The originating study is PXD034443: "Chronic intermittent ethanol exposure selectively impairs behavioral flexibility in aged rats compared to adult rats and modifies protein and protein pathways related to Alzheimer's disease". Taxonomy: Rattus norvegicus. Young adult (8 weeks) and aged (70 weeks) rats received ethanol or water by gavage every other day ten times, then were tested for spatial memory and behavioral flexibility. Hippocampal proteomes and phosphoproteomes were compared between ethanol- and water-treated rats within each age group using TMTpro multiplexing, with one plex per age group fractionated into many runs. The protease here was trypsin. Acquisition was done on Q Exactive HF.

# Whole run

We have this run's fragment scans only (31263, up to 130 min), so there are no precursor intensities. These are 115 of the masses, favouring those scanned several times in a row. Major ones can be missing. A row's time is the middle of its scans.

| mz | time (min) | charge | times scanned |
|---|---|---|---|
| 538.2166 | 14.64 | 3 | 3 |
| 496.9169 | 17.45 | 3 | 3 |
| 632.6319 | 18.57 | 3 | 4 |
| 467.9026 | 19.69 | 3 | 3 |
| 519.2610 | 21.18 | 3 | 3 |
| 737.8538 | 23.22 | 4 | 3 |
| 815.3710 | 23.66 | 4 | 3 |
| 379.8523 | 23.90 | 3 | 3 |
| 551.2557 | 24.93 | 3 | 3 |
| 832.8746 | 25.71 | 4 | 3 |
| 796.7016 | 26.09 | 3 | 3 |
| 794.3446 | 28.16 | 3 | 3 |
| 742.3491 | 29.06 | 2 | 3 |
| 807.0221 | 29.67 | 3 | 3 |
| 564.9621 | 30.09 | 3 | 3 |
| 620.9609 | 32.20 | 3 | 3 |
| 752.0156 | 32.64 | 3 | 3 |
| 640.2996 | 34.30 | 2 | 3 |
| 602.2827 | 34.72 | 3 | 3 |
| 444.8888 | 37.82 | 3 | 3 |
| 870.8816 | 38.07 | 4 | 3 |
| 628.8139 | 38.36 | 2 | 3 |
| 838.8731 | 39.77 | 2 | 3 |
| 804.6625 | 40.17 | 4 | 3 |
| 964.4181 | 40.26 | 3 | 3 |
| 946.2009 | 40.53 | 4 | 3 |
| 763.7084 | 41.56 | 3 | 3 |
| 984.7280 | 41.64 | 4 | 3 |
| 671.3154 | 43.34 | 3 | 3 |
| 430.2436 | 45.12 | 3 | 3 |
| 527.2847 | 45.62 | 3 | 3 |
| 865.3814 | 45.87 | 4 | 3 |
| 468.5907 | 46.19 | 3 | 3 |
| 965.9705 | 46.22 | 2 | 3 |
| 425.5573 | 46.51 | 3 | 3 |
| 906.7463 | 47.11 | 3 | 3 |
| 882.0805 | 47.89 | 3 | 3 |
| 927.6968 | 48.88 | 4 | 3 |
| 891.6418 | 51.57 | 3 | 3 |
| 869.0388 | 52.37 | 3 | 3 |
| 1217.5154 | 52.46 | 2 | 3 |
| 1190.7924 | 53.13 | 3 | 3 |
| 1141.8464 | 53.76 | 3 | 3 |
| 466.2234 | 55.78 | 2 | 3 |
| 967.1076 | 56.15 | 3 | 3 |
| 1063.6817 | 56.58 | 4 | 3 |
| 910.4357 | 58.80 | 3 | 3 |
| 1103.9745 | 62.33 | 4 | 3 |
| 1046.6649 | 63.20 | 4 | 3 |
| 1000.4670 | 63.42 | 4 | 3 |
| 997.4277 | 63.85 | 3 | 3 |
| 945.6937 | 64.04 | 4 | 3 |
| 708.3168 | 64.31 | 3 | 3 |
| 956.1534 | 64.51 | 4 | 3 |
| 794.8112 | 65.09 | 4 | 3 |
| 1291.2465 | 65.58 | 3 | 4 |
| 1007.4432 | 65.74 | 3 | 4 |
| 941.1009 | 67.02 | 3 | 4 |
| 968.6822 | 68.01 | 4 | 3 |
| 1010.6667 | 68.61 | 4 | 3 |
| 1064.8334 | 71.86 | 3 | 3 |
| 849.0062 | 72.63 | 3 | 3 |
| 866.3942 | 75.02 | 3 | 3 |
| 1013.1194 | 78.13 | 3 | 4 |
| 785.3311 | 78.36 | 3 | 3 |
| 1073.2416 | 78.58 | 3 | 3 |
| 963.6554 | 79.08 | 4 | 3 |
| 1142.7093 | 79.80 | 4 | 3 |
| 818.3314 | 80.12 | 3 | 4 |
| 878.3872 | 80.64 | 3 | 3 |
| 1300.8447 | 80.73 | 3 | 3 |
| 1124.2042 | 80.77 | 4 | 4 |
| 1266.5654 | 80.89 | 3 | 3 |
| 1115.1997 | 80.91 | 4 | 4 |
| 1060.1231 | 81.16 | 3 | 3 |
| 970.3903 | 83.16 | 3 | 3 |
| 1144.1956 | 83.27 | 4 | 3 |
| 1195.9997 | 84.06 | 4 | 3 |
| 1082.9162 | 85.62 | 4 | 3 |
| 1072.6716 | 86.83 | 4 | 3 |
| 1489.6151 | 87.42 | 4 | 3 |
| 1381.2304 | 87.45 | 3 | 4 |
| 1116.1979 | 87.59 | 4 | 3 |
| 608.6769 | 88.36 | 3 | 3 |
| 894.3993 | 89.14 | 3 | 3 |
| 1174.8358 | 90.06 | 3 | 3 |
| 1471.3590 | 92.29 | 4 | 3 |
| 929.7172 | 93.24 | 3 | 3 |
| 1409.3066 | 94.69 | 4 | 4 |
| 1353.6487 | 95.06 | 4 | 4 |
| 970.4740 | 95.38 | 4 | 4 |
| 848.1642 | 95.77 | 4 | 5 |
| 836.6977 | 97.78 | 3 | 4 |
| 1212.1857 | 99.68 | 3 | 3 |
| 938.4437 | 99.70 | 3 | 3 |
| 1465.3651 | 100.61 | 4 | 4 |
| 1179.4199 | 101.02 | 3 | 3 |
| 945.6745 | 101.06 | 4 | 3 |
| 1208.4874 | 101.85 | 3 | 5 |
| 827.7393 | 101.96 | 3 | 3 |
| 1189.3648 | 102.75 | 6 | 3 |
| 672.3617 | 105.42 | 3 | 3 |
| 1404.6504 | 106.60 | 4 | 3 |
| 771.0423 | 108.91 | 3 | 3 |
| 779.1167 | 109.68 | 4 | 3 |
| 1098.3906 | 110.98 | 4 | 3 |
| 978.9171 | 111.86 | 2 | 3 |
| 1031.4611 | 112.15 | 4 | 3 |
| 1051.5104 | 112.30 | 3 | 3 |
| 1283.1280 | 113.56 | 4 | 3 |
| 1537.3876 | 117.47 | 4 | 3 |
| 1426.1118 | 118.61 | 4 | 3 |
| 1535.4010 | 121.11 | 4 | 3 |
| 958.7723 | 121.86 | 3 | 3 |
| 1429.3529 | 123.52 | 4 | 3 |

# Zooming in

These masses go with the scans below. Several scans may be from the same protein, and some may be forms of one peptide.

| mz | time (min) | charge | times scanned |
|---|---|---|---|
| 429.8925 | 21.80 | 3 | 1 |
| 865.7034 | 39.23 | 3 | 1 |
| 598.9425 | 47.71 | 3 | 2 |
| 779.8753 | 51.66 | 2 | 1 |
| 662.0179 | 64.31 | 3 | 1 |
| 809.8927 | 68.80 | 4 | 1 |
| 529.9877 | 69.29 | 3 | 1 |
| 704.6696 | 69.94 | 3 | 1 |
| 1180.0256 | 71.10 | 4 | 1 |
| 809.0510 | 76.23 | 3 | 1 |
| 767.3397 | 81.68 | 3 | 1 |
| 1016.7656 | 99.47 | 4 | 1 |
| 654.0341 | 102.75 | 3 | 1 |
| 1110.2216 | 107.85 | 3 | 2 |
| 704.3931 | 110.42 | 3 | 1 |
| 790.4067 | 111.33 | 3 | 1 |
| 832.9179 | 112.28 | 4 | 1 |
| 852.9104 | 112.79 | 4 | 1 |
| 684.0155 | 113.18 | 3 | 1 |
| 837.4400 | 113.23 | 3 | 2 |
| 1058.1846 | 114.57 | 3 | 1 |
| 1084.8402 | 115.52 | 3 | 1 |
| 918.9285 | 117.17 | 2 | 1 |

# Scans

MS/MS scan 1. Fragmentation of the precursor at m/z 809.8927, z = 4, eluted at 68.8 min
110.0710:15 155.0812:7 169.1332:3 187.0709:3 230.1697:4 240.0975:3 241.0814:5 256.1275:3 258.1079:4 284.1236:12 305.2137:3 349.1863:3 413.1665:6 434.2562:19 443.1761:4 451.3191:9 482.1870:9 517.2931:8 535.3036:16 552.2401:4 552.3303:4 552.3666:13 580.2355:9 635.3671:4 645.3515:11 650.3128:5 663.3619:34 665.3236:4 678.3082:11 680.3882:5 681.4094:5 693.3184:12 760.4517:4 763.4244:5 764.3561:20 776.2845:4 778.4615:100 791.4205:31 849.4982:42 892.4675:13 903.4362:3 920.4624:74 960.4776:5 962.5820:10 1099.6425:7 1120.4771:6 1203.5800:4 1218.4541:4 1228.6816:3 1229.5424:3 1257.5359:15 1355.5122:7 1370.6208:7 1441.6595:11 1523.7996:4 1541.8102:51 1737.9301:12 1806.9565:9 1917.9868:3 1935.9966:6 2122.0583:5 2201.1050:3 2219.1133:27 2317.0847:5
Annotated peaks: 451.3191 is y(1) +K[+304.2071], 552.3666 is y(2) +T, 681.4094 is y(3) +E, 778.4615 is y(4) +P, 849.4982 is y(5) +A, 962.5820 is y(6) +L, 1099.6425 is y(7) +H, 1228.6816 is y(8) +E, 1541.8102 is y(11) +PSE, 1737.9301 is y(13) +PV, 2317.0847 is y(18), 434.2562 is b(1) +[+304.2071]-E, 535.3036 is b(2) +T, 663.3619 is b(3) +Q, 791.4205 is b(4) +Q, 920.4624 is b(5) +E, 1203.5800 is b(8) +PGE, 760.4517 is y(4)-H2O, 1523.7996 is y(11)-H2O, 1806.9565 is y(14)-H3PO4, 1935.9966 is y(15)-H3PO4, 2122.0583 is y(17)-H3PO4, 2219.1133 is y(18)-H3PO4, 517.2931 is b(2)-H2O, 645.3515 is b(3)-H2O, 903.4362 is b(5)-NH3, 635.3671 is a(3), 763.4244 is a(4), 892.4675 is a(5), 155.0812 is internal PG, 187.0709 is internal GE, 240.0975 is internal QE-H2O, 258.1079 is internal QE, 284.1236 is internal EPG, 413.1665 is internal EPGE, 443.1761 is internal PSEE, 580.2355 is internal PSEEH, 693.3184 is internal PSEEHL, 110.0710 is imm H, 305.2137 is intact tag
Proposed sequence: [+304.2071]-ETQQEPGEES[+79.9663]PVPSEEHLAPETK[+304.2071]
Assignment confidence: very strong
Competing matches: nothing close
Source protein: Transforming, acidic coiled-coil containing protein 2 (Tacc2, A0A0G2K598)

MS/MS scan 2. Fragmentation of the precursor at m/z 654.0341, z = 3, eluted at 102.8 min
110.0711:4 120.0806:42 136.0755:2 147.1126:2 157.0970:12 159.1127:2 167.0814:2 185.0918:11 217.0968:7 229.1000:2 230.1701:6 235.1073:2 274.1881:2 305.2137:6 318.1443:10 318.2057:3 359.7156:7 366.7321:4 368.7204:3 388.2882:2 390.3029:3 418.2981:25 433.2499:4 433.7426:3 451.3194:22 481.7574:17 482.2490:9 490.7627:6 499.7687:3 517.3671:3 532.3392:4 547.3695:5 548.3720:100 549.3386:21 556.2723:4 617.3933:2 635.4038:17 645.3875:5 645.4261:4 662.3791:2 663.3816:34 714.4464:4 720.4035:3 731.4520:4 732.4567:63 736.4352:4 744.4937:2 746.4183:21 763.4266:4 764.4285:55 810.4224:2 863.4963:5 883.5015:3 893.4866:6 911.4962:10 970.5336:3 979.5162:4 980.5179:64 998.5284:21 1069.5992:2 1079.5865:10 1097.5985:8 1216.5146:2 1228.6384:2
Annotated peaks: 451.3194 is y(1) +K[+304.2071], 548.3720 is y(2) +P, 635.4038 is y(3) +S, 318.2057 is y(3)²⁺, 732.4567 is y(4) +P, 366.7321 is y(4)²⁺, 863.4963 is y(5) +M, 418.2981 is b(1) +[+304.2071]-I, 549.3386 is b(2) +M, 663.3816 is b(3) +N, 764.4285 is b(4) +T, 911.4962 is b(5) +F, 998.5284 is b(6) +S, 1097.5985 is b(7) +V, 1228.6384 is b(8) +M, 617.3933 is y(3)-H2O, 714.4464 is y(4)-H2O, 746.4183 is b(4)-H2O, 893.4866 is b(5)-H2O, 980.5179 is b(6)-H2O, 1079.5865 is b(7)-H2O, 390.3029 is a(1), 736.4352 is a(4), 883.5015 is a(5), 970.5336 is a(6), 1069.5992 is a(7), 157.0970 is internal PS-CO, 167.0814 is internal PS-H2O, 185.0918 is internal PS, 217.0968 is internal FS-H2O, 229.1000 is internal MP, 235.1073 is internal FS, 120.0806 is imm F, 305.2137 is intact tag
Proposed sequence: [+304.2071]-IMNTFSVMPSPK[+304.2071]
Assignment confidence: very strong
Competing matches: nothing close
Source protein: Tubulin beta-2A chain (Tubb2a, P85108) (or a close relative)

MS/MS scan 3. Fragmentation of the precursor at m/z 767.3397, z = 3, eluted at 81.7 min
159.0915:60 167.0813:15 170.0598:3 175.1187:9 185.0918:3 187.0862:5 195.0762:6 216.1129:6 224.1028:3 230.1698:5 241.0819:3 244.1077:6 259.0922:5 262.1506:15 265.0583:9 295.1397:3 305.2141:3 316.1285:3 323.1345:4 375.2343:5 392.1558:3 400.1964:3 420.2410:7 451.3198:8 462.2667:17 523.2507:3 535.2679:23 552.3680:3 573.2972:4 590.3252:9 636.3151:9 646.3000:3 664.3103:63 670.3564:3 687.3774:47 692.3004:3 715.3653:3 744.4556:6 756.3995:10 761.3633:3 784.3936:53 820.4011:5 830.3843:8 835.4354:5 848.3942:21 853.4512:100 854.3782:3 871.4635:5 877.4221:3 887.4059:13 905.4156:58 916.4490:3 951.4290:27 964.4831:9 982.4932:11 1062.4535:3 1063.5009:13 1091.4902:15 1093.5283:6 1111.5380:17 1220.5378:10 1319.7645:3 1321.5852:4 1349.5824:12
Annotated peaks: 175.1187 is y(1) +R, 262.1506 is y(2) +S, 375.2343 is y(3) +I, 462.2667 is y(4) +S, 590.3252 is y(5) +Q, 687.3774 is y(6) +P, 854.3782 is y(7) +S[+79.9663], 951.4290 is y(8) +P, 420.2410 is b(1) +[+304.2071]-D, 535.2679 is b(2) +D, 664.3103 is b(3) +E, 761.3633 is b(4) +P, 848.3942 is b(5) +S, 905.4156 is b(6) +G, 1091.4902 is b(7) +W, 1220.5378 is b(8) +E, 1349.5824 is b(9) +E, 573.2972 is y(5)-NH3, 670.3564 is y(6)-NH3, 756.3995 is y(7)-H3PO4, 853.4512 is y(8)-H3PO4, 982.4932 is y(9)-H3PO4, 1062.4535 is y(9)-H2O, 1111.5380 is y(10)-H3PO4, 646.3000 is b(3)-H2O, 830.3843 is b(5)-H2O, 887.4059 is b(6)-H2O, 636.3151 is a(3), 820.4011 is a(5), 877.4221 is a(6), 1063.5009 is a(7), 1321.5852 is a(9), 167.0813 is internal PS-H2O, 185.0918 is internal PS, 216.1129 is internal GW-CO, 241.0819 is internal EE-H2O, 244.1077 is internal GW, 259.0922 is internal EE, 265.0583 is internal PS[+79.9663], 316.1285 is internal WE, 159.0915 is imm W, 305.2141 is intact tag
Proposed sequence: [+304.2071]-DDEPSGWEEPS[+79.9663]PQSISR
Assignment confidence: very strong
Competing matches: nothing close
Source protein: Trinucleotide repeat containing adaptor 6B (Tnrc6b, A0A0G2K6R0)

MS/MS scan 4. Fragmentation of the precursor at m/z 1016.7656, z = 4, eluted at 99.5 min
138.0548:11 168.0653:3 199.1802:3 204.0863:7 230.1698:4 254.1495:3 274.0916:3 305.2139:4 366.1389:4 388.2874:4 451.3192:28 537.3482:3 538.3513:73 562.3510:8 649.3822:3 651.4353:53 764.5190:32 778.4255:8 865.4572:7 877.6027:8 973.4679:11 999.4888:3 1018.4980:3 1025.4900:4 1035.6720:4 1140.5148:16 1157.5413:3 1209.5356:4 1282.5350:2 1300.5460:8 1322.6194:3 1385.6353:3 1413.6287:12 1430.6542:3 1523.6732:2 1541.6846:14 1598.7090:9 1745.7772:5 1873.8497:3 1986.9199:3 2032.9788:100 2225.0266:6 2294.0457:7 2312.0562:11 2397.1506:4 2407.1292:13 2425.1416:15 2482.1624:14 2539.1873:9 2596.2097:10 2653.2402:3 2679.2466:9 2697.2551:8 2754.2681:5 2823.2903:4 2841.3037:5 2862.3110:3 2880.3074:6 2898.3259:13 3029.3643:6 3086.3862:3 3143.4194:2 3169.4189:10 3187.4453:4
Annotated peaks: 451.3192 is y(1) +K[+304.2071], 538.3513 is y(2) +S, 651.4353 is y(3) +I, 764.5190 is y(4) +L, 877.6027 is y(5) +L, 1035.6720 is y(7) +GT, 562.3510 is b(2) +K[+304.2071]E, 649.3822 is b(3) +S, 778.4255 is b(4) +E, 865.4572 is b(5) +S, 1025.4900 is b(6) +C[+57.0215], 1140.5148 is b(7) +D, 1300.5460 is b(8) +C[+57.0215], 1413.6287 is b(9) +L, 1541.6846 is b(10) +Q, 1598.7090 is b(11) +G, 1745.7772 is b(12) +F, 1873.8497 is b(13) +Q, 1986.9199 is b(14) +L, 2225.0266 is b(16) +TH, 2312.0562 is b(17) +S, 2425.1416 is b(18) +L, 2482.1624 is b(19) +G, 2539.1873 is b(20) +G, 2596.2097 is b(21) +G, 2697.2551 is b(22) +T, 2754.2681 is b(23) +G, 2841.3037 is b(24) +S, 2898.3259 is b(25) +G, 3029.3643 is b(26) +M, 3086.3862 is b(27) +G, 3187.4453 is b(28) +T, 1282.5350 is b(8)-H2O, 1523.6732 is b(10)-H2O, 2294.0457 is b(17)-H2O, 2407.1292 is b(18)-H2O, 2679.2466 is b(22)-H2O, 2823.2903 is b(24)-H2O, 2880.3074 is b(25)-H2O, 3169.4189 is b(28)-H2O, 1385.6353 is a(9), 2397.1506 is a(18), 305.2139 is intact tag
Proposed sequence: K[+304.2071]ESESC[+57.0215]DC[+57.0215]LQGFQLTHSLGGGTGSGMGTLLISK[+304.2071]
Assignment confidence: very strong
Competing matches: nothing close
Source protein: Tubulin beta-2A chain (Tubb2a, P85108) (or a close relative)

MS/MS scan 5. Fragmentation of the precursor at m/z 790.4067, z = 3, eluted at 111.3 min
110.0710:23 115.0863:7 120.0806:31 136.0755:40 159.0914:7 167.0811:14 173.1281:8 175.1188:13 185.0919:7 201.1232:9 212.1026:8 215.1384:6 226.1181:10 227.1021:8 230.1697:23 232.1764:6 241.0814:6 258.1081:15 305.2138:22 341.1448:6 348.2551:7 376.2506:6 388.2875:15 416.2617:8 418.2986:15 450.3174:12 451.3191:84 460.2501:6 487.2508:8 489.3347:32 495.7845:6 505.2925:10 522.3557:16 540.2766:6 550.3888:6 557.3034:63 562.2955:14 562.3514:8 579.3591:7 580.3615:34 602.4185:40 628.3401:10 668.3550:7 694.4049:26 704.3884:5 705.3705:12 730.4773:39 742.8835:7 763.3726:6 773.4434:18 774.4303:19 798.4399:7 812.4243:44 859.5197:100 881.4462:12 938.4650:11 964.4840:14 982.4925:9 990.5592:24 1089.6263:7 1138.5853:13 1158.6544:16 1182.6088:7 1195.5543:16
Annotated peaks: 175.1188 is y(1) +R, 460.2501 is y(4) +PTS, 557.3034 is y(5) +P, 628.3401 is y(6) +A, 812.4243 is y(8) +PS, 418.2986 is b(1) +[+304.2071]-L, 489.3347 is b(2) +A, 602.4185 is b(3) +I, 730.4773 is b(4) +Q, 859.5197 is b(5) +E, 990.5592 is b(6) +M, 1089.6263 is b(7) +V, 540.2766 is y(5)-NH3, 881.4462 is y(9)-H3PO4, 982.4925 is y(10)-H3PO4, 1182.6088 is y(12)-H3PO4, 1158.6544 is b(8)-H2O, 167.0811 is internal PS-H2O, 173.1281 is internal SL-CO, 185.0919 is internal PS, 201.1232 is internal SL, 215.1384 is internal LT, 258.1081 is internal QE, 305.2138 is intact tag
Proposed sequence: [+304.2071]-LAIQEMVSLTS[+79.9663]PSAPPTSR
Assignment confidence: strong
Competing matches: nothing close
Source protein: Liprin-alpha-4 (Ppfia4, Q91Z80)

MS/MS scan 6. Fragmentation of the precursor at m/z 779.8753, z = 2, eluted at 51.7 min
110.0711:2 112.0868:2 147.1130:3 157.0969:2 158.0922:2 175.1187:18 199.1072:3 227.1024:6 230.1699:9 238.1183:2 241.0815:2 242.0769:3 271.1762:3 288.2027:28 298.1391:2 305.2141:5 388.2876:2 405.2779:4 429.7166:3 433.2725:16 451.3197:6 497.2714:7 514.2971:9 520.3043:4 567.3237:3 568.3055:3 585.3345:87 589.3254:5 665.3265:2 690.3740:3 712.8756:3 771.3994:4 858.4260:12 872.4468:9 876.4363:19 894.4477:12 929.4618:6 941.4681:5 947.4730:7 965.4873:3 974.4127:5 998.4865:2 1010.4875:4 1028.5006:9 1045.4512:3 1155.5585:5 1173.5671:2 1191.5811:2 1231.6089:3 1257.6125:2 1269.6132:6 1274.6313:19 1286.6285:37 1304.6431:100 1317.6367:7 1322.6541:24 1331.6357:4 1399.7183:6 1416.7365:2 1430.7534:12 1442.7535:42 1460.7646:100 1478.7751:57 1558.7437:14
Annotated peaks: 175.1187 is y(1) +R, 288.2027 is y(2) +L, 514.2971 is y(4) +PE, 585.3345 is y(5) +A, 771.3994 is y(7) +AD, 872.4468 is y(8) +T, 433.2725 is b(1) +[+304.2071]-Q, 520.3043 is b(2) +S, 974.4127 is b(6), 1045.4512 is b(7) +A, 158.0922 is y(1)-NH3, 271.1762 is y(2)-NH3, 497.2714 is y(4)-NH3, 567.3237 is y(5)-H2O, 568.3055 is y(5)-NH3, 941.4681 is y(9)-H3PO4, 1028.5006 is y(10)-H3PO4, 589.3254 is b(3)-H3PO4, 690.3740 is b(4)-H3PO4, 876.4363 is b(6)-H3PO4, 947.4730 is b(7)-H3PO4, 1173.5671 is b(9)-H3PO4, 405.2779 is a(1), 1558.7437 is precursor, 298.1391 is internal APE, 112.0868 is imm R-NH3, 305.2141 is intact tag
Proposed sequence: [+304.2071]-QSS[+79.9663]TADAPELR
Assignment confidence: very strong
Competing matches: nothing close
Source protein: Phosphorylase b kinase regulatory subunit (Phkb, Q5RKH5)

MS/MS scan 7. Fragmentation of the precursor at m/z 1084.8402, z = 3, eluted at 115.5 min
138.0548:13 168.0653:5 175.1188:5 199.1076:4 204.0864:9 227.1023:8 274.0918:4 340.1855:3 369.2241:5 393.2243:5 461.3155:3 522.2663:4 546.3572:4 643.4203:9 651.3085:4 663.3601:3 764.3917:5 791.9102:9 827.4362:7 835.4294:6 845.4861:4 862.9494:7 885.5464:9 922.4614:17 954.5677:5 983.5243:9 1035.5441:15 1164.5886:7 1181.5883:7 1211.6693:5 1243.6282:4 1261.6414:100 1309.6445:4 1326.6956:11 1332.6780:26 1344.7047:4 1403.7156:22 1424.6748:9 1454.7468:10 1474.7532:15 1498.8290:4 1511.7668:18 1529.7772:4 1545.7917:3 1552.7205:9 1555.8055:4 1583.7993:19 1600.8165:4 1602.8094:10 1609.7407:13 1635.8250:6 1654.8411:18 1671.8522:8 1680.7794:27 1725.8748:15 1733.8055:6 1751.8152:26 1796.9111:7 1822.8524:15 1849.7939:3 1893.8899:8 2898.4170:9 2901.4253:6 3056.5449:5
Annotated peaks: 175.1188 is y(1) +R, 393.2243 is y(3) +AF, 522.2663 is y(4) +E, 651.3085 is y(5) +E, 764.3917 is y(6) +L, 835.4294 is y(7) +A, 922.4614 is y(8) +S, 1035.5441 is y(9) +L, 1164.5886 is y(10) +E, 1261.6414 is y(11) +P, 1332.6780 is y(12) +A, 1403.7156 is y(13) +A, 1474.7532 is y(14) +A, 1545.7917 is y(15) +A, 1602.8094 is y(16) +G, 461.3155 is b(1) +[+304.2071]-R, 983.5243 is b(5), 1849.7939 is b(14), 1243.6282 is y(11)-H2O, 643.4203 is b(3)-H3PO4, 885.5464 is b(5)-H3PO4, 1181.5883 is b(7)-H3PO4, 1309.6445 is b(9)-H3PO4, 1552.7205 is b(11)-H3PO4, 1609.7407 is b(12)-H3PO4, 1680.7794 is b(13)-H3PO4, 1751.8152 is b(14)-H3PO4, 1822.8524 is b(15)-H3PO4, 1893.8899 is b(16)-H3PO4, 199.1076 is internal PE-CO, 227.1023 is internal PE, 340.1855 is internal PEL
Proposed sequence: [+304.2071]-RLS[+79.9663]LES[+79.9663]EGANEGAAAAPELSALEEAFR
Assignment confidence: very strong
Competing matches: nothing close
Source protein: Tubulin polymerization-promoting protein (Tppp, D3ZQL7)

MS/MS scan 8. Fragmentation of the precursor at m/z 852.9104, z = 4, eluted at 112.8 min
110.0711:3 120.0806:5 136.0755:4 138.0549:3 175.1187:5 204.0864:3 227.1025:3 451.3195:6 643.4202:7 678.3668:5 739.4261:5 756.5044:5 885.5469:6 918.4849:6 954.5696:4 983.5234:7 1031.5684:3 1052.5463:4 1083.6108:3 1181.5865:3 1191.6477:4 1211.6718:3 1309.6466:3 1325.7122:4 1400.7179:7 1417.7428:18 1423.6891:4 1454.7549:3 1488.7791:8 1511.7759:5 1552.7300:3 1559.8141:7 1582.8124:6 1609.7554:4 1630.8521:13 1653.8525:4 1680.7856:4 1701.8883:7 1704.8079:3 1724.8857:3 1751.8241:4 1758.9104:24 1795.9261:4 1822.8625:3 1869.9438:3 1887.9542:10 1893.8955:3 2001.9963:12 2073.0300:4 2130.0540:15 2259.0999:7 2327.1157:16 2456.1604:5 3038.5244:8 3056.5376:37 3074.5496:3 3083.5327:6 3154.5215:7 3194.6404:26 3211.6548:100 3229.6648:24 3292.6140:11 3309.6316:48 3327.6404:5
Against scan 7, this peptide measures about 156.11 Da heavier. Shared peaks include that scan's b(5) and y(1). Shifted by that mass: that scan's y(4) to 678.3668 (y(5) here), y(9) to 1191.6477 (y(10) here), y(11) to 1417.7428 (y(12) here), y(12) to 1488.7791 (y(13) here), y(13) to 1559.8141 (y(14) here).
Annotated peaks: 175.1187 is y(1) +R, 678.3668 is y(5), 1191.6477 is y(10), 1417.7428 is y(12) +PE, 1488.7791 is y(13) +A, 1559.8141 is y(14) +A, 1630.8521 is y(15) +A, 1701.8883 is y(16) +A, 1758.9104 is y(17) +G, 1887.9542 is y(18) +E, 2001.9963 is y(19) +N, 2073.0300 is y(20) +A, 2130.0540 is y(21) +G, 2259.0999 is y(22) +E, 983.5234 is b(5), 1400.7179 is y(12)-NH3, 1869.9438 is y(18)-H2O, 643.4202 is b(3)-H3PO4, 756.5044 is b(4)-H3PO4, 885.5469 is b(5)-H3PO4, 1052.5463 is b(6)-H3PO4, 1181.5865 is b(7)-H3PO4, 1309.6466 is b(9)-H3PO4, 1423.6891 is b(10)-H3PO4, 1552.7300 is b(11)-H3PO4, 1609.7554 is b(12)-H3PO4, 1680.7856 is b(13)-H3PO4, 1751.8241 is b(14)-H3PO4, 1822.8625 is b(15)-H3PO4, 1893.8955 is b(16)-H3PO4, 1704.8079 is precursor²⁺, 120.0806 is imm F
Proposed sequence: [+304.2071]-RLS[+79.9663]LES[+79.9663]EGANEGAAAAPELSALEEAFRR
Assignment confidence: very strong
Competing matches: nothing close
Source protein: Tubulin polymerization-promoting protein (Tppp, D3ZQL7)

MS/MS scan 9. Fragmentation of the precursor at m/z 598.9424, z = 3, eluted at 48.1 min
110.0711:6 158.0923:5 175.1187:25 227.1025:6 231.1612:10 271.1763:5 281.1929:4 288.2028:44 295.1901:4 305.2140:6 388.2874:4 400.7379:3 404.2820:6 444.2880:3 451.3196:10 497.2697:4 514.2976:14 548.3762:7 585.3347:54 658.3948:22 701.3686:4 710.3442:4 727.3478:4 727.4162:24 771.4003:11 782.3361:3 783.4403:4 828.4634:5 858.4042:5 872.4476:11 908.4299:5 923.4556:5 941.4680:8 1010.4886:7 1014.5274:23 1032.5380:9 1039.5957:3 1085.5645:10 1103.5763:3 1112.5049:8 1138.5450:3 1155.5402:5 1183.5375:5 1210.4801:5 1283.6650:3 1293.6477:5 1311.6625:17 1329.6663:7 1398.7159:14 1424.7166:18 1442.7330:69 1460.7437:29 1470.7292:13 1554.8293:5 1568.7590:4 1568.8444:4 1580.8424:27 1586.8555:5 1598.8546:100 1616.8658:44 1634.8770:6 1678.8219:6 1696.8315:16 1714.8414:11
Against scan 6, this peptide measures about 236.07 Da heavier. Shared peaks include that scan's y(1), y(2), y(4), y(5), y(7) and y(8). Shifted by that mass: scan 6's b(6) to 1210.4801 (b(7) here).
Annotated peaks: 175.1187 is y(1) +R, 288.2028 is y(2) +L, 514.2976 is y(4) +PE, 585.3347 is y(5) +A, 771.4003 is y(7) +AD, 872.4476 is y(8) +T, 231.1612 is b(1)²⁺ +[+304.2071]-R, 295.1901 is b(2)²⁺ +Q, 1210.4801 is b(7), 158.0923 is y(1)-NH3, 271.1763 is y(2)-NH3, 497.2697 is y(4)-NH3, 941.4680 is y(9)-H3PO4, 658.3948 is b(3)-H3PO4, 1112.5049 is b(7)-H3PO4, 1183.5375 is b(8)-H3PO4, 305.2140 is intact tag
Proposed sequence: [+304.2071]-RQS[+79.9663]S[+79.9663]TADAPELR
Assignment confidence: strong
Competing matches: [+304.2071]-RQS[+79.9663]ST[+79.9663]ADAPELR [very weak]
The fragments leave the site open.
Source protein: Phosphorylase b kinase regulatory subunit (Phkb, Q5RKH5)

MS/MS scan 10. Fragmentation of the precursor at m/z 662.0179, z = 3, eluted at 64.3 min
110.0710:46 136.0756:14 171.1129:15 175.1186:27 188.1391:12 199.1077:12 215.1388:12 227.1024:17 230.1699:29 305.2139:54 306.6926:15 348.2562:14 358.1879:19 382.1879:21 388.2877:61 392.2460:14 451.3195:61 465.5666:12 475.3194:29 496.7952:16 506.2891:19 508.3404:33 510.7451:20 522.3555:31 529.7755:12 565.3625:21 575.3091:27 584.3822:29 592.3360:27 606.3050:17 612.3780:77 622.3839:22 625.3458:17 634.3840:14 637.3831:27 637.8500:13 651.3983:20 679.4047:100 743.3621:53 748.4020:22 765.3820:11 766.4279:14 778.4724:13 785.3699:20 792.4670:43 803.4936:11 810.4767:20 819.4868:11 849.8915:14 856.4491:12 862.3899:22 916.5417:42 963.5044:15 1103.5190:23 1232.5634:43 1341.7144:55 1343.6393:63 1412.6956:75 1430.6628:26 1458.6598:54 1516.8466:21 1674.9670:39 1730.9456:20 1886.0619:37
Annotated peaks: 451.3195 is y(1) +K[+304.2071], 508.3404 is y(2) +G, 637.3831 is y(3) +E, 766.4279 is y(4) +E, 475.3194 is b(2) +[+304.2071]-LG, 612.3780 is b(3) +H, 306.6926 is b(3)²⁺, 810.4767 is b(5) +PT, 963.5044 is y(6)-H3PO4, 637.8500 is y(9)-H3PO4²⁺, 792.4670 is b(5)-H2O, 496.7952 is b(7)-H3PO4²⁺, 625.3458 is b(9)-H3PO4²⁺, 584.3822 is a(3), 110.0710 is imm H, 305.2139 is intact tag
Proposed sequence: [+304.2071]-LGHPTLS[+79.9663]QEEGK[+304.2071]
Assignment confidence: very strong
Competing matches: nothing close
Source protein: Liprin-alpha-4 (Ppfia4, Q91Z80)

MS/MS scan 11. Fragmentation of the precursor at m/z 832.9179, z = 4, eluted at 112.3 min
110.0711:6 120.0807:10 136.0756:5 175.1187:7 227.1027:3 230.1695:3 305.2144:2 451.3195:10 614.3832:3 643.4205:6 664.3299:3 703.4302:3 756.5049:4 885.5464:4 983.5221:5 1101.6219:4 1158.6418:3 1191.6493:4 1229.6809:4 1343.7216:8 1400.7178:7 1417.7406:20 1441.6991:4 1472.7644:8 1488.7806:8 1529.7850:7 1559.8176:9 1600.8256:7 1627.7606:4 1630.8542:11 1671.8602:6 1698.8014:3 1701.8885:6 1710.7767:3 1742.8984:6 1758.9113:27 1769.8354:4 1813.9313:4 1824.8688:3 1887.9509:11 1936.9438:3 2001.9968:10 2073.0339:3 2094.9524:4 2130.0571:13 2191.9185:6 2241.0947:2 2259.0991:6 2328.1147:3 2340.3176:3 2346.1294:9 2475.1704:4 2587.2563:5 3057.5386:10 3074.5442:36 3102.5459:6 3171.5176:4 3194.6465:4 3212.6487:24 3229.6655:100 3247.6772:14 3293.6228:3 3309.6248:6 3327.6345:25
Relative to scan 8, this peptide measures about 79.97 Da lighter. Shared peaks include that scan's y(15), y(16), y(17), y(18), y(19), y(20), y(21) and y(22).
Annotated peaks: 175.1187 is y(1) +R, 1191.6493 is y(10), 1417.7406 is y(12) +PE, 1488.7806 is y(13) +A, 1559.8176 is y(14) +A, 1630.8542 is y(15) +A, 1701.8885 is y(16) +A, 1758.9113 is y(17) +G, 1887.9509 is y(18) +E, 2001.9968 is y(19) +N, 2073.0339 is y(20) +A, 2130.0571 is y(21) +G, 2259.0991 is y(22) +E, 2346.1294 is y(23) +S, 2475.1704 is y(24) +E, 983.5221 is b(5), 664.3299 is b(9)²⁺, 1441.6991 is b(10) +N, 1627.7606 is b(12) +EG, 1698.8014 is b(13) +A, 1769.8354 is b(14) +A, 1400.7178 is y(12)-NH3, 2241.0947 is y(22)-H2O, 2328.1147 is y(23)-H2O, 643.4205 is b(3)-H3PO4, 756.5049 is b(4)-H3PO4, 885.5464 is b(5)-H3PO4, 1101.6219 is b(7)-H3PO4, 1158.6418 is b(8)-H3PO4, 1229.6809 is b(9)-H3PO4, 1343.7216 is b(10)-H3PO4, 1472.7644 is b(11)-H3PO4, 1529.7850 is b(12)-H3PO4, 1600.8256 is b(13)-H3PO4, 1671.8602 is b(14)-H3PO4, 1742.8984 is b(15)-H3PO4, 1813.9313 is b(16)-H3PO4, 227.1027 is internal PE, 120.0807 is imm F, 305.2144 is intact tag
Proposed sequence: [+304.2071]-RLS[+79.9663]LESEGANEGAAAAPELSALEEAFRR
Assignment confidence: very strong
Competing matches: nothing close
Source protein: Tubulin polymerization-promoting protein (Tppp, D3ZQL7)

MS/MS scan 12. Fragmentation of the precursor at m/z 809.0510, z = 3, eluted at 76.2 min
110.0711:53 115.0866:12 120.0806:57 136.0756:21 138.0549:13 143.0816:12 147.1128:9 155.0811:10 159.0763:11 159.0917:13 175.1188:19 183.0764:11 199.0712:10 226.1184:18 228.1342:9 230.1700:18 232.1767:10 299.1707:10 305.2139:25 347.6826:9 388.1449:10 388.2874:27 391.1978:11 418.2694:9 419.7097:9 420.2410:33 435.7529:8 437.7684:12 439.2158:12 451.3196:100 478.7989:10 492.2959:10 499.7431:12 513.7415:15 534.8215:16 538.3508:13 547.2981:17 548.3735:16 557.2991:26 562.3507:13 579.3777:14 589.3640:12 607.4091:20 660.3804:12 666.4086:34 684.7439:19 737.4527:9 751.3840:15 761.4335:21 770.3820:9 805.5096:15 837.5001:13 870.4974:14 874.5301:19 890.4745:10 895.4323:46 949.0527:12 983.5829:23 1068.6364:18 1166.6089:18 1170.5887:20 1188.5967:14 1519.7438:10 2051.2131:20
Annotated peaks: 175.1188 is y(1) +R, 547.2981 is y(5), 660.3804 is y(6) +L, 761.4335 is y(7) +T, 890.4745 is y(8) +E, 420.2410 is b(1) +[+304.2071]-D, 557.2991 is b(2) +H, 347.6826 is b(3)²⁺ +H, 391.1978 is b(4)²⁺ +S, 419.7097 is b(5)²⁺ +G, 895.4323 is b(6) +G, 513.7415 is b(7)²⁺ +M, 1188.5967 is y(12)-H3PO4, 439.2158 is b(6)-H2O²⁺, 226.1184 is internal PAG, 110.0711 is imm H, 120.0806 is imm F, 305.2139 is intact tag
Proposed sequence: [+304.2071]-DHHSGGMLGTS[+79.9663]AETLPAGFR
Assignment confidence: moderate
Competing matches: [+304.2071]-DHHSGGMLGT[+79.9663]SAETLPAGFR [very weak]
The fragments leave the site open.
Source protein: Liprin-alpha-4 (Ppfia4, Q91Z80)

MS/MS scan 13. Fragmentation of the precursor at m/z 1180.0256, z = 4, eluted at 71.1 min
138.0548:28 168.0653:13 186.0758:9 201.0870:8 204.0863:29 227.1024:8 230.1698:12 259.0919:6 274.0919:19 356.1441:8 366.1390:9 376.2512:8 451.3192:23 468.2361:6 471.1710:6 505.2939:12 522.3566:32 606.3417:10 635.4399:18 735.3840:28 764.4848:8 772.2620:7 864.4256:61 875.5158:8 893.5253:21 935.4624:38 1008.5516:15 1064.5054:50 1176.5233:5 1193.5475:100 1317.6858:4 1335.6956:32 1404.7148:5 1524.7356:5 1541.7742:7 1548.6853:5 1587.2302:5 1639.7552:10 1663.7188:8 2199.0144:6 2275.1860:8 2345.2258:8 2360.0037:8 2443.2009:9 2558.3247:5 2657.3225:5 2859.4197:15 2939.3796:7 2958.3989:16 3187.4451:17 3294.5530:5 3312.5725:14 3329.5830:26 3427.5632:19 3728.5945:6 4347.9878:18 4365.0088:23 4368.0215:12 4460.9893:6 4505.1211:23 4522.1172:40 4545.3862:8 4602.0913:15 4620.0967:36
Annotated peaks: 376.2512 is b(1) +[+304.2071]-A, 1639.7552 is b(13)-NH3
Proposed sequence: [+304.2071]-ARGT[+79.9663]DGSLGNIDDLAQQYADYYNTC[+57.0215]FSDVC[+57.0215]ERMEELR
Assignment confidence: very weak
Competing matches: [+304.2071]-T[+79.9663]M[+15.9949]EATLQ[+0.9840]TIQDIVTVEDFDVSDC[+57.0215]FQYSNSMES[+79.9663]VK[+304.2071] at M+1 [very weak]

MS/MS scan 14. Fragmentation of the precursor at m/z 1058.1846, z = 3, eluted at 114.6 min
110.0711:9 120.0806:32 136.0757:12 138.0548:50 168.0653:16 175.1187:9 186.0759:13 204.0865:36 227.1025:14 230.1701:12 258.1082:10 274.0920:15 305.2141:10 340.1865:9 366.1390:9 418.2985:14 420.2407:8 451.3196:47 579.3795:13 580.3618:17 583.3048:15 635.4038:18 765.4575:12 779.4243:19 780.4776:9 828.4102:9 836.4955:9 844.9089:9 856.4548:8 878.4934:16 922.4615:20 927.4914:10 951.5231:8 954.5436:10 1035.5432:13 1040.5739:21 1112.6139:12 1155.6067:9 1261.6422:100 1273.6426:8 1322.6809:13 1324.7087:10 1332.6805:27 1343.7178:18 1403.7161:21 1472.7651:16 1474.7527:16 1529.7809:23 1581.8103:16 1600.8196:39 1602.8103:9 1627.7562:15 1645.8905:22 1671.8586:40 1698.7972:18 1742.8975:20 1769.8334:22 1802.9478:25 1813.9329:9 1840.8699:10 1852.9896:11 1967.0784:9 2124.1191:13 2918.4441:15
Relative to scan 7, the neutral mass is about 79.97 Da lighter. Recurring here: scan 7's y(1), y(8), y(9), y(11), y(12), y(13), y(14) and y(16). Shifted by that mass: scan 7's b(14) to 1769.8334.
Annotated peaks: 175.1187 is y(1) +R, 922.4615 is y(8), 1035.5432 is y(9) +L, 1261.6422 is y(11) +PE, 1332.6805 is y(12) +A, 1403.7161 is y(13) +A, 1474.7527 is y(14) +A, 1602.8103 is y(16) +GA, 1627.7562 is b(12), 1698.7972 is b(13) +A, 1769.8334 is b(14) +A, 1840.8699 is b(15) +A, 1343.7178 is b(10)-H3PO4, 1472.7651 is b(11)-H3PO4, 1529.7809 is b(12)-H3PO4, 1600.8196 is b(13)-H3PO4, 1671.8586 is b(14)-H3PO4, 1742.8975 is b(15)-H3PO4, 1813.9329 is b(16)-H3PO4, 227.1025 is internal PE, 258.1082 is internal EGA, 340.1865 is internal PEL, 120.0806 is imm F, 305.2141 is intact tag
Proposed sequence: [+304.2071]-RLSLES[+79.9663]EGANEGAAAAPELSALEEAFR
Assignment confidence: moderate
Competing matches: [+304.2071]-RLS[+79.9663]LESEGANEGAAAAPELSALEEAFR [very weak]
The fragments leave the site open.
Source protein: Tubulin polymerization-promoting protein (Tppp, D3ZQL7)

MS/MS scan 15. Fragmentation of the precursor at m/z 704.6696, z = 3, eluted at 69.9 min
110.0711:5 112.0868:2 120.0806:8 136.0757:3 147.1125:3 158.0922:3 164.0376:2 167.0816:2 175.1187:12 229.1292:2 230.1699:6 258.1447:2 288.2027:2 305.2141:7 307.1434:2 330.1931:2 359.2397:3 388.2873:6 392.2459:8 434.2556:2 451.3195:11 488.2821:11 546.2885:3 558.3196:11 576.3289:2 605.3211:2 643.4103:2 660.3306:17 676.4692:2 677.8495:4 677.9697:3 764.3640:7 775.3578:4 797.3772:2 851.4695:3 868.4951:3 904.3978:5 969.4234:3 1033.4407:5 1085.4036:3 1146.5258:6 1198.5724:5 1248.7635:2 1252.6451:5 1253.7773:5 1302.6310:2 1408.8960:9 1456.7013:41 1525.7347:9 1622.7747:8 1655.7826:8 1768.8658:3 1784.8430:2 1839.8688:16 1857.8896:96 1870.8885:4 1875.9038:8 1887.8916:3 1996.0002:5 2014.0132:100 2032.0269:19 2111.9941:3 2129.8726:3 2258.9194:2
Annotated peaks: 175.1187 is y(1) +R, 359.2397 is y(3) +LA, 488.2821 is y(4) +E, 660.3306 is y(6) +GD, 775.3578 is y(7) +D, 904.3978 is y(8) +E, 1033.4407 is y(9) +E, 1146.5258 is y(10) +L, 1302.6310 is y(11) +R, 1456.7013 is y(13) +PG, 392.2459 is b(1) +[+304.2071]-S, 158.0922 is y(1)-NH3, 229.1292 is y(2)-NH3, 1525.7347 is y(14)-H3PO4, 1622.7747 is y(15)-H3PO4, 558.3196 is b(3)-H3PO4, 868.4951 is b(6)-H3PO4, 677.8495 is b(10)-H3PO4²⁺, 1655.7826 is b(13)-H3PO4, 1768.8658 is b(14)-H3PO4, 2111.9941 is precursor, 112.0868 is imm R-NH3, 305.2141 is intact tag
Proposed sequence: [+304.2071]-SPS[+79.9663]PGRLEEDGDELAR
Assignment confidence: very strong
Competing matches: nothing close
Source protein: Oxygen-dependent coproporphyrinogen-III oxidase, mitochondrial (Cpox, Q3B7D0)

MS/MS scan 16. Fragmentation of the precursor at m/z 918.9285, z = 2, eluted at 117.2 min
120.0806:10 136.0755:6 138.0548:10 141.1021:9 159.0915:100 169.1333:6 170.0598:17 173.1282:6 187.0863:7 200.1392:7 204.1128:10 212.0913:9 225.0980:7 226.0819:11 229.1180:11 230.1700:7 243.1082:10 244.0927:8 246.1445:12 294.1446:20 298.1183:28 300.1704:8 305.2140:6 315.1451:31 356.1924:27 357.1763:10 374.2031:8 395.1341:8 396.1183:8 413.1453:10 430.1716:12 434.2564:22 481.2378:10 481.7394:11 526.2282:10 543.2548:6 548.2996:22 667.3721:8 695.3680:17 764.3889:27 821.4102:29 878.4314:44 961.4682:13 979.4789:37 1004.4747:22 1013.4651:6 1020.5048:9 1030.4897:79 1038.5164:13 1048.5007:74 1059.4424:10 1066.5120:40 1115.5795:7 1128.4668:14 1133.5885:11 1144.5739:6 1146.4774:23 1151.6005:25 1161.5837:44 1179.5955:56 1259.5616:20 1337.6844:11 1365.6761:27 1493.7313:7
Annotated peaks: 246.1445 is y(2) +NI, 374.2031 is y(3) +Q, 434.2564 is b(1) +[+304.2071]-E, 548.2996 is b(2) +N, 695.3680 is b(3) +F, 229.1180 is y(2)-NH3, 356.1924 is y(3)-H2O, 357.1763 is y(3)-NH3, 543.2548 is y(4)-NH3, 764.3889 is b(4)-H3PO4, 821.4102 is b(5)-H3PO4, 878.4314 is b(6)-H3PO4, 979.4789 is b(7)-H3PO4, 1059.4424 is b(7)-H2O, 1066.5120 is b(8)-H3PO4, 1146.4774 is b(8)-H2O, 1179.5955 is b(9)-H3PO4, 1259.5616 is b(9)-H2O, 1365.6761 is b(10)-H3PO4, 1493.7313 is b(11)-H3PO4, 667.3721 is a(3), 243.1082 is internal QN, 300.1704 is internal LW, 315.1451 is internal WQ, 120.0806 is imm F, 159.0915 is imm W, 305.2140 is intact tag
Proposed sequence: [+304.2071]-ENFS[+79.9663]GGTSLWQNI
Assignment confidence: very strong
Competing matches: nothing close
Source protein: Calcium/calmodulin-dependent protein kinase type II subunit delta (Camk2d, P15791)

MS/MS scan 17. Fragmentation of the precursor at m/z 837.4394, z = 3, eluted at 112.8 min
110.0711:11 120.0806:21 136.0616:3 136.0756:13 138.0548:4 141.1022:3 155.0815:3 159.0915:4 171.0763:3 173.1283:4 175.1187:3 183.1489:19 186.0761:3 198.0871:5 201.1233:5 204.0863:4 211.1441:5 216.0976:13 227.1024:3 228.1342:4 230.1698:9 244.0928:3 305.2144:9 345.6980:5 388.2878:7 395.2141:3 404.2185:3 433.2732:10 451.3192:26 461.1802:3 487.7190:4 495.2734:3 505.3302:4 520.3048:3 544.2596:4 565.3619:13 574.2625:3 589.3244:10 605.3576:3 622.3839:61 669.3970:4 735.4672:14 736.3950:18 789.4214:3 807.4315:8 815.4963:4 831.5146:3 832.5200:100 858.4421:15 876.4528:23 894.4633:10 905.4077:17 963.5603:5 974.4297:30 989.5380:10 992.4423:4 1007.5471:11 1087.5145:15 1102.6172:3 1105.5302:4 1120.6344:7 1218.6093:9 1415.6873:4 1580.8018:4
Annotated peaks: 451.3192 is y(1) +K[+304.2071], 565.3619 is y(2) +N, 622.3839 is y(3) +G, 735.4672 is y(4) +I, 832.5200 is y(5) +P, 963.5603 is y(6) +M, 433.2732 is b(1) +[+304.2071]-Q, 520.3048 is b(2) +S, 905.4077 is b(5) +S[+79.9663]FA, 992.4423 is b(6) +S, 1105.5302 is b(7) +L, 1218.6093 is b(8) +L, 605.3576 is y(3)-NH3, 815.4963 is y(5)-NH3, 589.3244 is b(3)-H3PO4, 736.3950 is b(4)-H3PO4, 807.4315 is b(5)-H3PO4, 894.4633 is b(6)-H3PO4, 974.4297 is b(6)-H2O, 1007.5471 is b(7)-H3PO4, 1087.5145 is b(7)-H2O, 1120.6344 is b(8)-H3PO4, 1415.6873 is b(10)-H2O, 1580.8018 is b(12)-H3PO4, 173.1283 is internal SL-CO, 183.1489 is internal PI-CO, 198.0871 is internal NT-H2O, 201.1233 is internal SL, 211.1441 is internal PI, 216.0976 is internal NT, 228.1342 is internal LN, 461.1802 is internal NTNM, 120.0806 is imm F, 305.2144 is intact tag
Proposed sequence: [+304.2071]-QSS[+79.9663]FASLLNTNMPIGNK[+304.2071]
Assignment confidence: strong
Competing matches: nothing close
Source protein: Ubiquitin carboxyl-terminal hydrolase 34 (Usp34, A0A8I5ZVK3)

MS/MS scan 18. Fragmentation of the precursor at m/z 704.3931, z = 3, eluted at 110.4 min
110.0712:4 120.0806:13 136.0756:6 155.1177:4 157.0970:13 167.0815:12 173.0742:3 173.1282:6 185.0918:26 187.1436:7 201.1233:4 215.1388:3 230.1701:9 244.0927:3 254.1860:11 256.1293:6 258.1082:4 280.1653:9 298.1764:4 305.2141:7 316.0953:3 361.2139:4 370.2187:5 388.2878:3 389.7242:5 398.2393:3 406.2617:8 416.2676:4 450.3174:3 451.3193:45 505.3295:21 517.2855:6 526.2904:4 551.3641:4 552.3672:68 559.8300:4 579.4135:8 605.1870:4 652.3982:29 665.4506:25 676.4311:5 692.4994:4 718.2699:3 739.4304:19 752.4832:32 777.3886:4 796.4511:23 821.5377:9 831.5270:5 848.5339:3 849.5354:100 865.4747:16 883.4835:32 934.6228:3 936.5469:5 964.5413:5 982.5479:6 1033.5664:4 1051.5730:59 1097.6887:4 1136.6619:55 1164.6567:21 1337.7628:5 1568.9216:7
Annotated peaks: 451.3193 is y(1) +K[+304.2071], 552.3672 is y(2) +T, 665.4506 is y(3) +I, 752.4832 is y(4) +S, 849.5354 is y(5) +P, 406.2617 is b(1) +[+304.2071]-T, 505.3295 is b(2) +V, 652.3982 is b(3) +F, 739.4304 is b(4) +S, 796.4511 is b(5) +G, 883.4835 is b(6) +S, 982.5479 is b(7) +V, 831.5270 is y(5)-H2O, 416.2676 is y(5)-H2O²⁺, 865.4747 is b(6)-H2O, 964.5413 is b(7)-H2O, 1051.5730 is b(8)-H3PO4, 1164.6567 is b(9)-H3PO4, 157.0970 is internal PS-CO, 167.0815 is internal PS-H2O, 173.1282 is internal SI-CO, 185.0918 is internal PS, 187.1436 is internal IT-CO, 201.1233 is internal SI, 215.1388 is internal IT, 280.1653 is internal IPS-H2O, 298.1764 is internal IPS, 120.0806 is imm F, 305.2141 is intact tag
Proposed sequence: [+304.2071]-TVFSGSVS[+79.9663]IPSITK[+304.2071]
Assignment confidence: very strong
Competing matches: nothing close
Source protein: Serine/threonine-protein kinase MRCK alpha (Cdc42bpa, O54874)

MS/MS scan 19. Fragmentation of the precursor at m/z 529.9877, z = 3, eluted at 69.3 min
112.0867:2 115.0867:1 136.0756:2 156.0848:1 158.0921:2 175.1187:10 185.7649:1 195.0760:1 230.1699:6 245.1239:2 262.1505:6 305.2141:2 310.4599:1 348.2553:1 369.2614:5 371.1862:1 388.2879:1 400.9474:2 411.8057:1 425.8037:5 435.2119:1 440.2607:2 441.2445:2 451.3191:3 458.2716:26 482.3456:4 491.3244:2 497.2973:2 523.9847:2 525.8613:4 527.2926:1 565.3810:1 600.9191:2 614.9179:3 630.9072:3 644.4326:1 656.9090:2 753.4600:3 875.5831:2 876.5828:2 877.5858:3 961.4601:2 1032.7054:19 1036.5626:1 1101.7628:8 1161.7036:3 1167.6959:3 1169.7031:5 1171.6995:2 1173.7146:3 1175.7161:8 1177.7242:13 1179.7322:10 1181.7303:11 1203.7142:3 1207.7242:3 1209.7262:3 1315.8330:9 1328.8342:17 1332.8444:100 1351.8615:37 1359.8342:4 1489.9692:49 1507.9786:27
Annotated peaks: 175.1187 is y(1) +R, 262.1505 is y(2) +S, 458.2716 is y(4) +PV, 369.2614 is b(1)²⁺ +[+304.2071]-K[+304.2071], 425.8037 is b(2)²⁺ +L, 482.3456 is b(3)²⁺ +L, 158.0921 is y(1)-NH3, 245.1239 is y(2)-NH3, 440.2607 is y(4)-H2O, 441.2445 is y(4)-NH3, 527.2926 is y(5)-H3PO4, 753.4600 is y(7)-H3PO4, 1032.7054 is b(4)-H3PO4, 1209.7262 is b(5)-H2O, 565.3810 is b(5)-H3PO4²⁺, 614.9179 is b(6)-H3PO4²⁺, 523.9847 is precursor-H2O³⁺, 112.0867 is imm R-NH3, 305.2141 is intact tag
Proposed sequence: [+304.2071]-K[+304.2071]LLS[+79.9663]PVSR
Assignment confidence: very strong
Competing matches: nothing close
Source protein: Liprin-alpha-4 (Ppfia4, Q91Z80)

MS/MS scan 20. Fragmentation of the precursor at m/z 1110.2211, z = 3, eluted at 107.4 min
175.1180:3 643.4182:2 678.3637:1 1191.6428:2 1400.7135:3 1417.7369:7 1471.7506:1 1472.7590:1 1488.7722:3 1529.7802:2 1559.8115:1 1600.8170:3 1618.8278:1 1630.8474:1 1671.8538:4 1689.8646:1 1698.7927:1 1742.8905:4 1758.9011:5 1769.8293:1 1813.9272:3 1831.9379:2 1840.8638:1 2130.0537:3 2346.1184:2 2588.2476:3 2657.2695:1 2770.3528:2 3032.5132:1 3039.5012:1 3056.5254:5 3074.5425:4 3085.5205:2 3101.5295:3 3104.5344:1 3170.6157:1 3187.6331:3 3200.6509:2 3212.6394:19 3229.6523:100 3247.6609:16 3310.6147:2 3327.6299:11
The same neutral mass as scan 11, in a different charge state, but 5 min earlier. Shared peaks include that scan's y(10), y(12), y(13), y(14), y(15), y(17), y(21) and y(23).
Annotated peaks: 175.1180 is y(1) +R, 678.3637 is y(5), 1191.6428 is y(10), 1417.7369 is y(12) +PE, 1488.7722 is y(13) +A, 1559.8115 is y(14) +A, 1630.8474 is y(15) +A, 1758.9011 is y(17) +GA, 2130.0537 is y(21), 2346.1184 is y(23) +SE, 2588.2476 is y(25) +LE, 1698.7927 is b(13), 1769.8293 is b(14) +A, 1840.8638 is b(15) +A, 1400.7135 is y(12)-NH3, 1471.7506 is y(13)-NH3, 2657.2695 is y(26)-H3PO4, 2770.3528 is y(27)-H3PO4, 643.4182 is b(3)-H3PO4, 1472.7590 is b(11)-H3PO4, 1529.7802 is b(12)-H3PO4, 1600.8170 is b(13)-H3PO4, 1671.8538 is b(14)-H3PO4, 1742.8905 is b(15)-H3PO4, 1813.9272 is b(16)-H3PO4, 3056.5254 is b(27)-H3PO4
Proposed sequence: [+304.2071]-RLS[+79.9663]LESEGANEGAAAAPELSALEEAFRR
Assignment confidence: strong
Competing matches: nothing close
Source protein: Tubulin polymerization-promoting protein (Tppp, D3ZQL7)

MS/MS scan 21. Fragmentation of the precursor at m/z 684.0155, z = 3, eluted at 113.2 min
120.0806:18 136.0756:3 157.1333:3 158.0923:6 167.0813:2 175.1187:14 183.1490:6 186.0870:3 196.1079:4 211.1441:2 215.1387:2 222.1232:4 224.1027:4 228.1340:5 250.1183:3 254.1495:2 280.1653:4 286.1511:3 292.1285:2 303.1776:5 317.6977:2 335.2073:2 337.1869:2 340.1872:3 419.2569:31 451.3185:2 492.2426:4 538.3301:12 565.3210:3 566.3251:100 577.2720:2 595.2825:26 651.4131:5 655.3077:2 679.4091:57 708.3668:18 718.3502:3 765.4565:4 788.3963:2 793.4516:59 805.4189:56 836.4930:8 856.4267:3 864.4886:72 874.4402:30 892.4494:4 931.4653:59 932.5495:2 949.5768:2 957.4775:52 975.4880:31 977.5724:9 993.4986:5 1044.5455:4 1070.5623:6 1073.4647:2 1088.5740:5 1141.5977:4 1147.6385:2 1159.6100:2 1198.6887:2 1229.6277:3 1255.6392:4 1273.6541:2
Annotated peaks: 175.1187 is y(1) +R, 303.1776 is y(2) +Q, 595.2825 is y(4) +EY, 708.3668 is y(5) +I, 805.4189 is y(6) +P, 892.4494 is y(7) +S, 1073.4647 is y(8) +T[+79.9663], 419.2569 is b(1) +[+304.2071]-N, 566.3251 is b(2) +F, 679.4091 is b(3) +L, 793.4516 is b(4) +N, 864.4886 is b(5) +A, 977.5724 is b(6) +L, 158.0923 is y(1)-NH3, 286.1511 is y(2)-NH3, 577.2720 is y(4)-H2O, 788.3963 is y(6)-NH3, 874.4402 is y(7)-H2O, 975.4880 is y(8)-H3PO4, 1088.5740 is y(9)-H3PO4, 1159.6100 is y(10)-H3PO4, 1273.6541 is y(11)-H3PO4, 1147.6385 is b(8)-H3PO4, 538.3301 is a(2), 651.4131 is a(3), 765.4565 is a(4), 836.4930 is a(5), 949.5768 is a(6), 183.1490 is internal PI-CO, 186.0870 is internal NA, 211.1441 is internal PI, 228.1340 is internal LN, 292.1285 is internal YQ, 340.1872 is internal PIE, 120.0806 is imm F, 136.0756 is imm Y
Proposed sequence: [+304.2071]-NFLNALT[+79.9663]SPIEYQR
Assignment confidence: moderate
Competing matches: [+304.2071]-NFLNALTS[+79.9663]PIEYQR [very weak]
The fragments leave the site open.
Source protein: Triple functional domain protein (Trio, F1M0Z1)

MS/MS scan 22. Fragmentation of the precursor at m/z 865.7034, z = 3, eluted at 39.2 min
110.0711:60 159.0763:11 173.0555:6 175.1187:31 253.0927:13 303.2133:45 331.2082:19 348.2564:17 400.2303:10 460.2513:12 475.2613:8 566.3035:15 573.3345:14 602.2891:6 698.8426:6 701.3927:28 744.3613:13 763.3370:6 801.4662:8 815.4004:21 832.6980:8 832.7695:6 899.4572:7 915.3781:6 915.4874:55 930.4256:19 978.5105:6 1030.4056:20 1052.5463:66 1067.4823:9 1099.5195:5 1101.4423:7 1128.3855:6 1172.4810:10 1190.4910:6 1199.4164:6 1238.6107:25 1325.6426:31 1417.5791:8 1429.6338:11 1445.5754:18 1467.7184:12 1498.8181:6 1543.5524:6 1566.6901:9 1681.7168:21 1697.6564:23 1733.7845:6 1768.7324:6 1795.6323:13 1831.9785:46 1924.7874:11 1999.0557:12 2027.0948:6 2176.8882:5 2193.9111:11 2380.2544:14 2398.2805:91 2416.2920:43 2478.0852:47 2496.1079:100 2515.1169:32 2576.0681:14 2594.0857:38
Annotated peaks: no assignments
Proposed sequence: no peptide assigned

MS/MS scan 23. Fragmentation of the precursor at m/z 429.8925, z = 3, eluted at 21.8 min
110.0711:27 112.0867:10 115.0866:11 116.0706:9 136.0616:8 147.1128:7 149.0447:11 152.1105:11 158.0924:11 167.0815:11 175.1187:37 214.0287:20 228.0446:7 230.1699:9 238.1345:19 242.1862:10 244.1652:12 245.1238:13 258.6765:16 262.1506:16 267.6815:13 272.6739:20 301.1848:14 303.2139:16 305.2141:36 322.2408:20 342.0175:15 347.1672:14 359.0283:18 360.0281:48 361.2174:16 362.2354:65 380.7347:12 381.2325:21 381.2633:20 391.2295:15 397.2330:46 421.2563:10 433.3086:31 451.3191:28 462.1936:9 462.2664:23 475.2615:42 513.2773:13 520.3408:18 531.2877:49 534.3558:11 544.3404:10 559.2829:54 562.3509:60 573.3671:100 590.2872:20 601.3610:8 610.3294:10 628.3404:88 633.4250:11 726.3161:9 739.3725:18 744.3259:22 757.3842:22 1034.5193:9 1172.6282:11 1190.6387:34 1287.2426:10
Annotated peaks: 175.1187 is y(1) +R, 262.1506 is y(2) +S, 361.2174 is y(3) +V, 462.2664 is y(4) +T, 726.3161 is y(6) +PS[+79.9663], 562.3509 is b(3) +[+304.2071]-AVS, 158.0924 is y(1)-NH3, 245.1238 is y(2)-NH3, 531.2877 is y(5)-H3PO4, 628.3404 is y(6)-H3PO4, 544.3404 is b(3)-H2O, 534.3558 is a(3), 397.2330 is precursor-H3PO4³⁺, 112.0867 is imm R-NH3, 305.2141 is intact tag
Proposed sequence: [+304.2071]-AVSPS[+79.9663]TVSR
Assignment confidence: weak
Competing matches: [+304.2071]-AVSS[+79.9663]PTVSR [very weak]
The peaks leave doubt about the order of one residue pair.

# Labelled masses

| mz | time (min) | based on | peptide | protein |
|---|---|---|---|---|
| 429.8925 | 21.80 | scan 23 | [+304.2071]-AVSPS[+79.9663]TVSR (uncertain) | - |
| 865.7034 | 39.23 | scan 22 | not assigned | - |
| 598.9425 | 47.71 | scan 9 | [+304.2071]-RQS[+79.9663]S[+79.9663]TADAPELR (site uncertain) | Phkb |
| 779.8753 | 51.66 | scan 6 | [+304.2071]-QSS[+79.9663]TADAPELR | Phkb |
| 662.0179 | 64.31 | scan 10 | [+304.2071]-LGHPTLS[+79.9663]QEEGK[+304.2071] | Ppfia4 |
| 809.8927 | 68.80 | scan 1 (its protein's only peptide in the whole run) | [+304.2071]-ETQQEPGEES[+79.9663]PVPSEEHLAPETK[+304.2071] | Tacc2 (rests on one peptide) |
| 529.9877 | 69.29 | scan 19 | [+304.2071]-K[+304.2071]LLS[+79.9663]PVSR | Ppfia4 |
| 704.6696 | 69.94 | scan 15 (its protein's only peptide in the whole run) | [+304.2071]-SPS[+79.9663]PGRLEEDGDELAR | Cpox (rests on one peptide) |
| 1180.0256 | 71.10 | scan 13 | [+304.2071]-ARGT[+79.9663]DGSLGNIDDLAQQYADYYNTC[+57.0215]FSDVC[+57.0215]ERMEELR (only a guess) | - |
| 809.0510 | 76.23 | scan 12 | [+304.2071]-DHHSGGMLGTS[+79.9663]AETLPAGFR (site uncertain) | Ppfia4 |
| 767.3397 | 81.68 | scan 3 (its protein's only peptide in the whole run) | [+304.2071]-DDEPSGWEEPS[+79.9663]PQSISR | Tnrc6b (rests on one peptide) |
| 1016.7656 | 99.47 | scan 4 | K[+304.2071]ESESC[+57.0215]DC[+57.0215]LQGFQLTHSLGGGTGSGMGTLLISK[+304.2071] | Tubb2a (or a close relative) |
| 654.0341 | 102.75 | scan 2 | [+304.2071]-IMNTFSVMPSPK[+304.2071] | Tubb2a (or a close relative) |
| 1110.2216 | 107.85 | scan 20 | [+304.2071]-RLS[+79.9663]LESEGANEGAAAAPELSALEEAFRR | Tppp |
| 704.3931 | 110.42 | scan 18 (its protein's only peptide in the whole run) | [+304.2071]-TVFSGSVS[+79.9663]IPSITK[+304.2071] | Cdc42bpa (rests on one peptide) |
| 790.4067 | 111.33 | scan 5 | [+304.2071]-LAIQEMVSLTS[+79.9663]PSAPPTSR | Ppfia4 |
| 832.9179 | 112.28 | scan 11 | [+304.2071]-RLS[+79.9663]LESEGANEGAAAAPELSALEEAFRR | Tppp |
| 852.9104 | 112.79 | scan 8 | [+304.2071]-RLS[+79.9663]LES[+79.9663]EGANEGAAAAPELSALEEAFRR | Tppp |
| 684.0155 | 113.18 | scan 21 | [+304.2071]-NFLNALT[+79.9663]SPIEYQR (site uncertain) | Trio |
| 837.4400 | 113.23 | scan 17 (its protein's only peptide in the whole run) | [+304.2071]-QSS[+79.9663]FASLLNTNMPIGNK[+304.2071] | Usp34 (rests on one peptide) |
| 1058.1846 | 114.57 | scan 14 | [+304.2071]-RLSLES[+79.9663]EGANEGAAAAPELSALEEAFR (site uncertain) | Tppp |
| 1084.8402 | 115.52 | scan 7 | [+304.2071]-RLS[+79.9663]LES[+79.9663]EGANEGAAAAPELSALEEAFR | Tppp |
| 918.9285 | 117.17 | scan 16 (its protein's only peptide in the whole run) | [+304.2071]-ENFS[+79.9663]GGTSLWQNI | Camk2d (rests on one peptide) |

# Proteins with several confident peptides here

- Scans 2 and 4: 2 peptides of Tubulin beta-2A chain (Tubb2a, P85108). These scans cover residues 122-154 and 163-174 of its 445 residues. Each could also come from a close relative.
- Scans 5, 10, 12 and 19: 4 peptides of Liprin-alpha-4 (Ppfia4, Q91Z80). These scans cover residues 538-545, 573-584, 746-764 and 988-1007 of its 1043 residues.
- Scans 6 and 9: 2 peptides of Phosphorylase b kinase regulatory subunit (Phkb, Q5RKH5). These scans cover residues 698-709 of its 1100 residues.
- Scans 7, 8, 11, 14 and 20: 2 peptides of Tubulin polymerization-promoting protein (Tppp, D3ZQL7). These scans cover residues 29-56 of its 218 residues.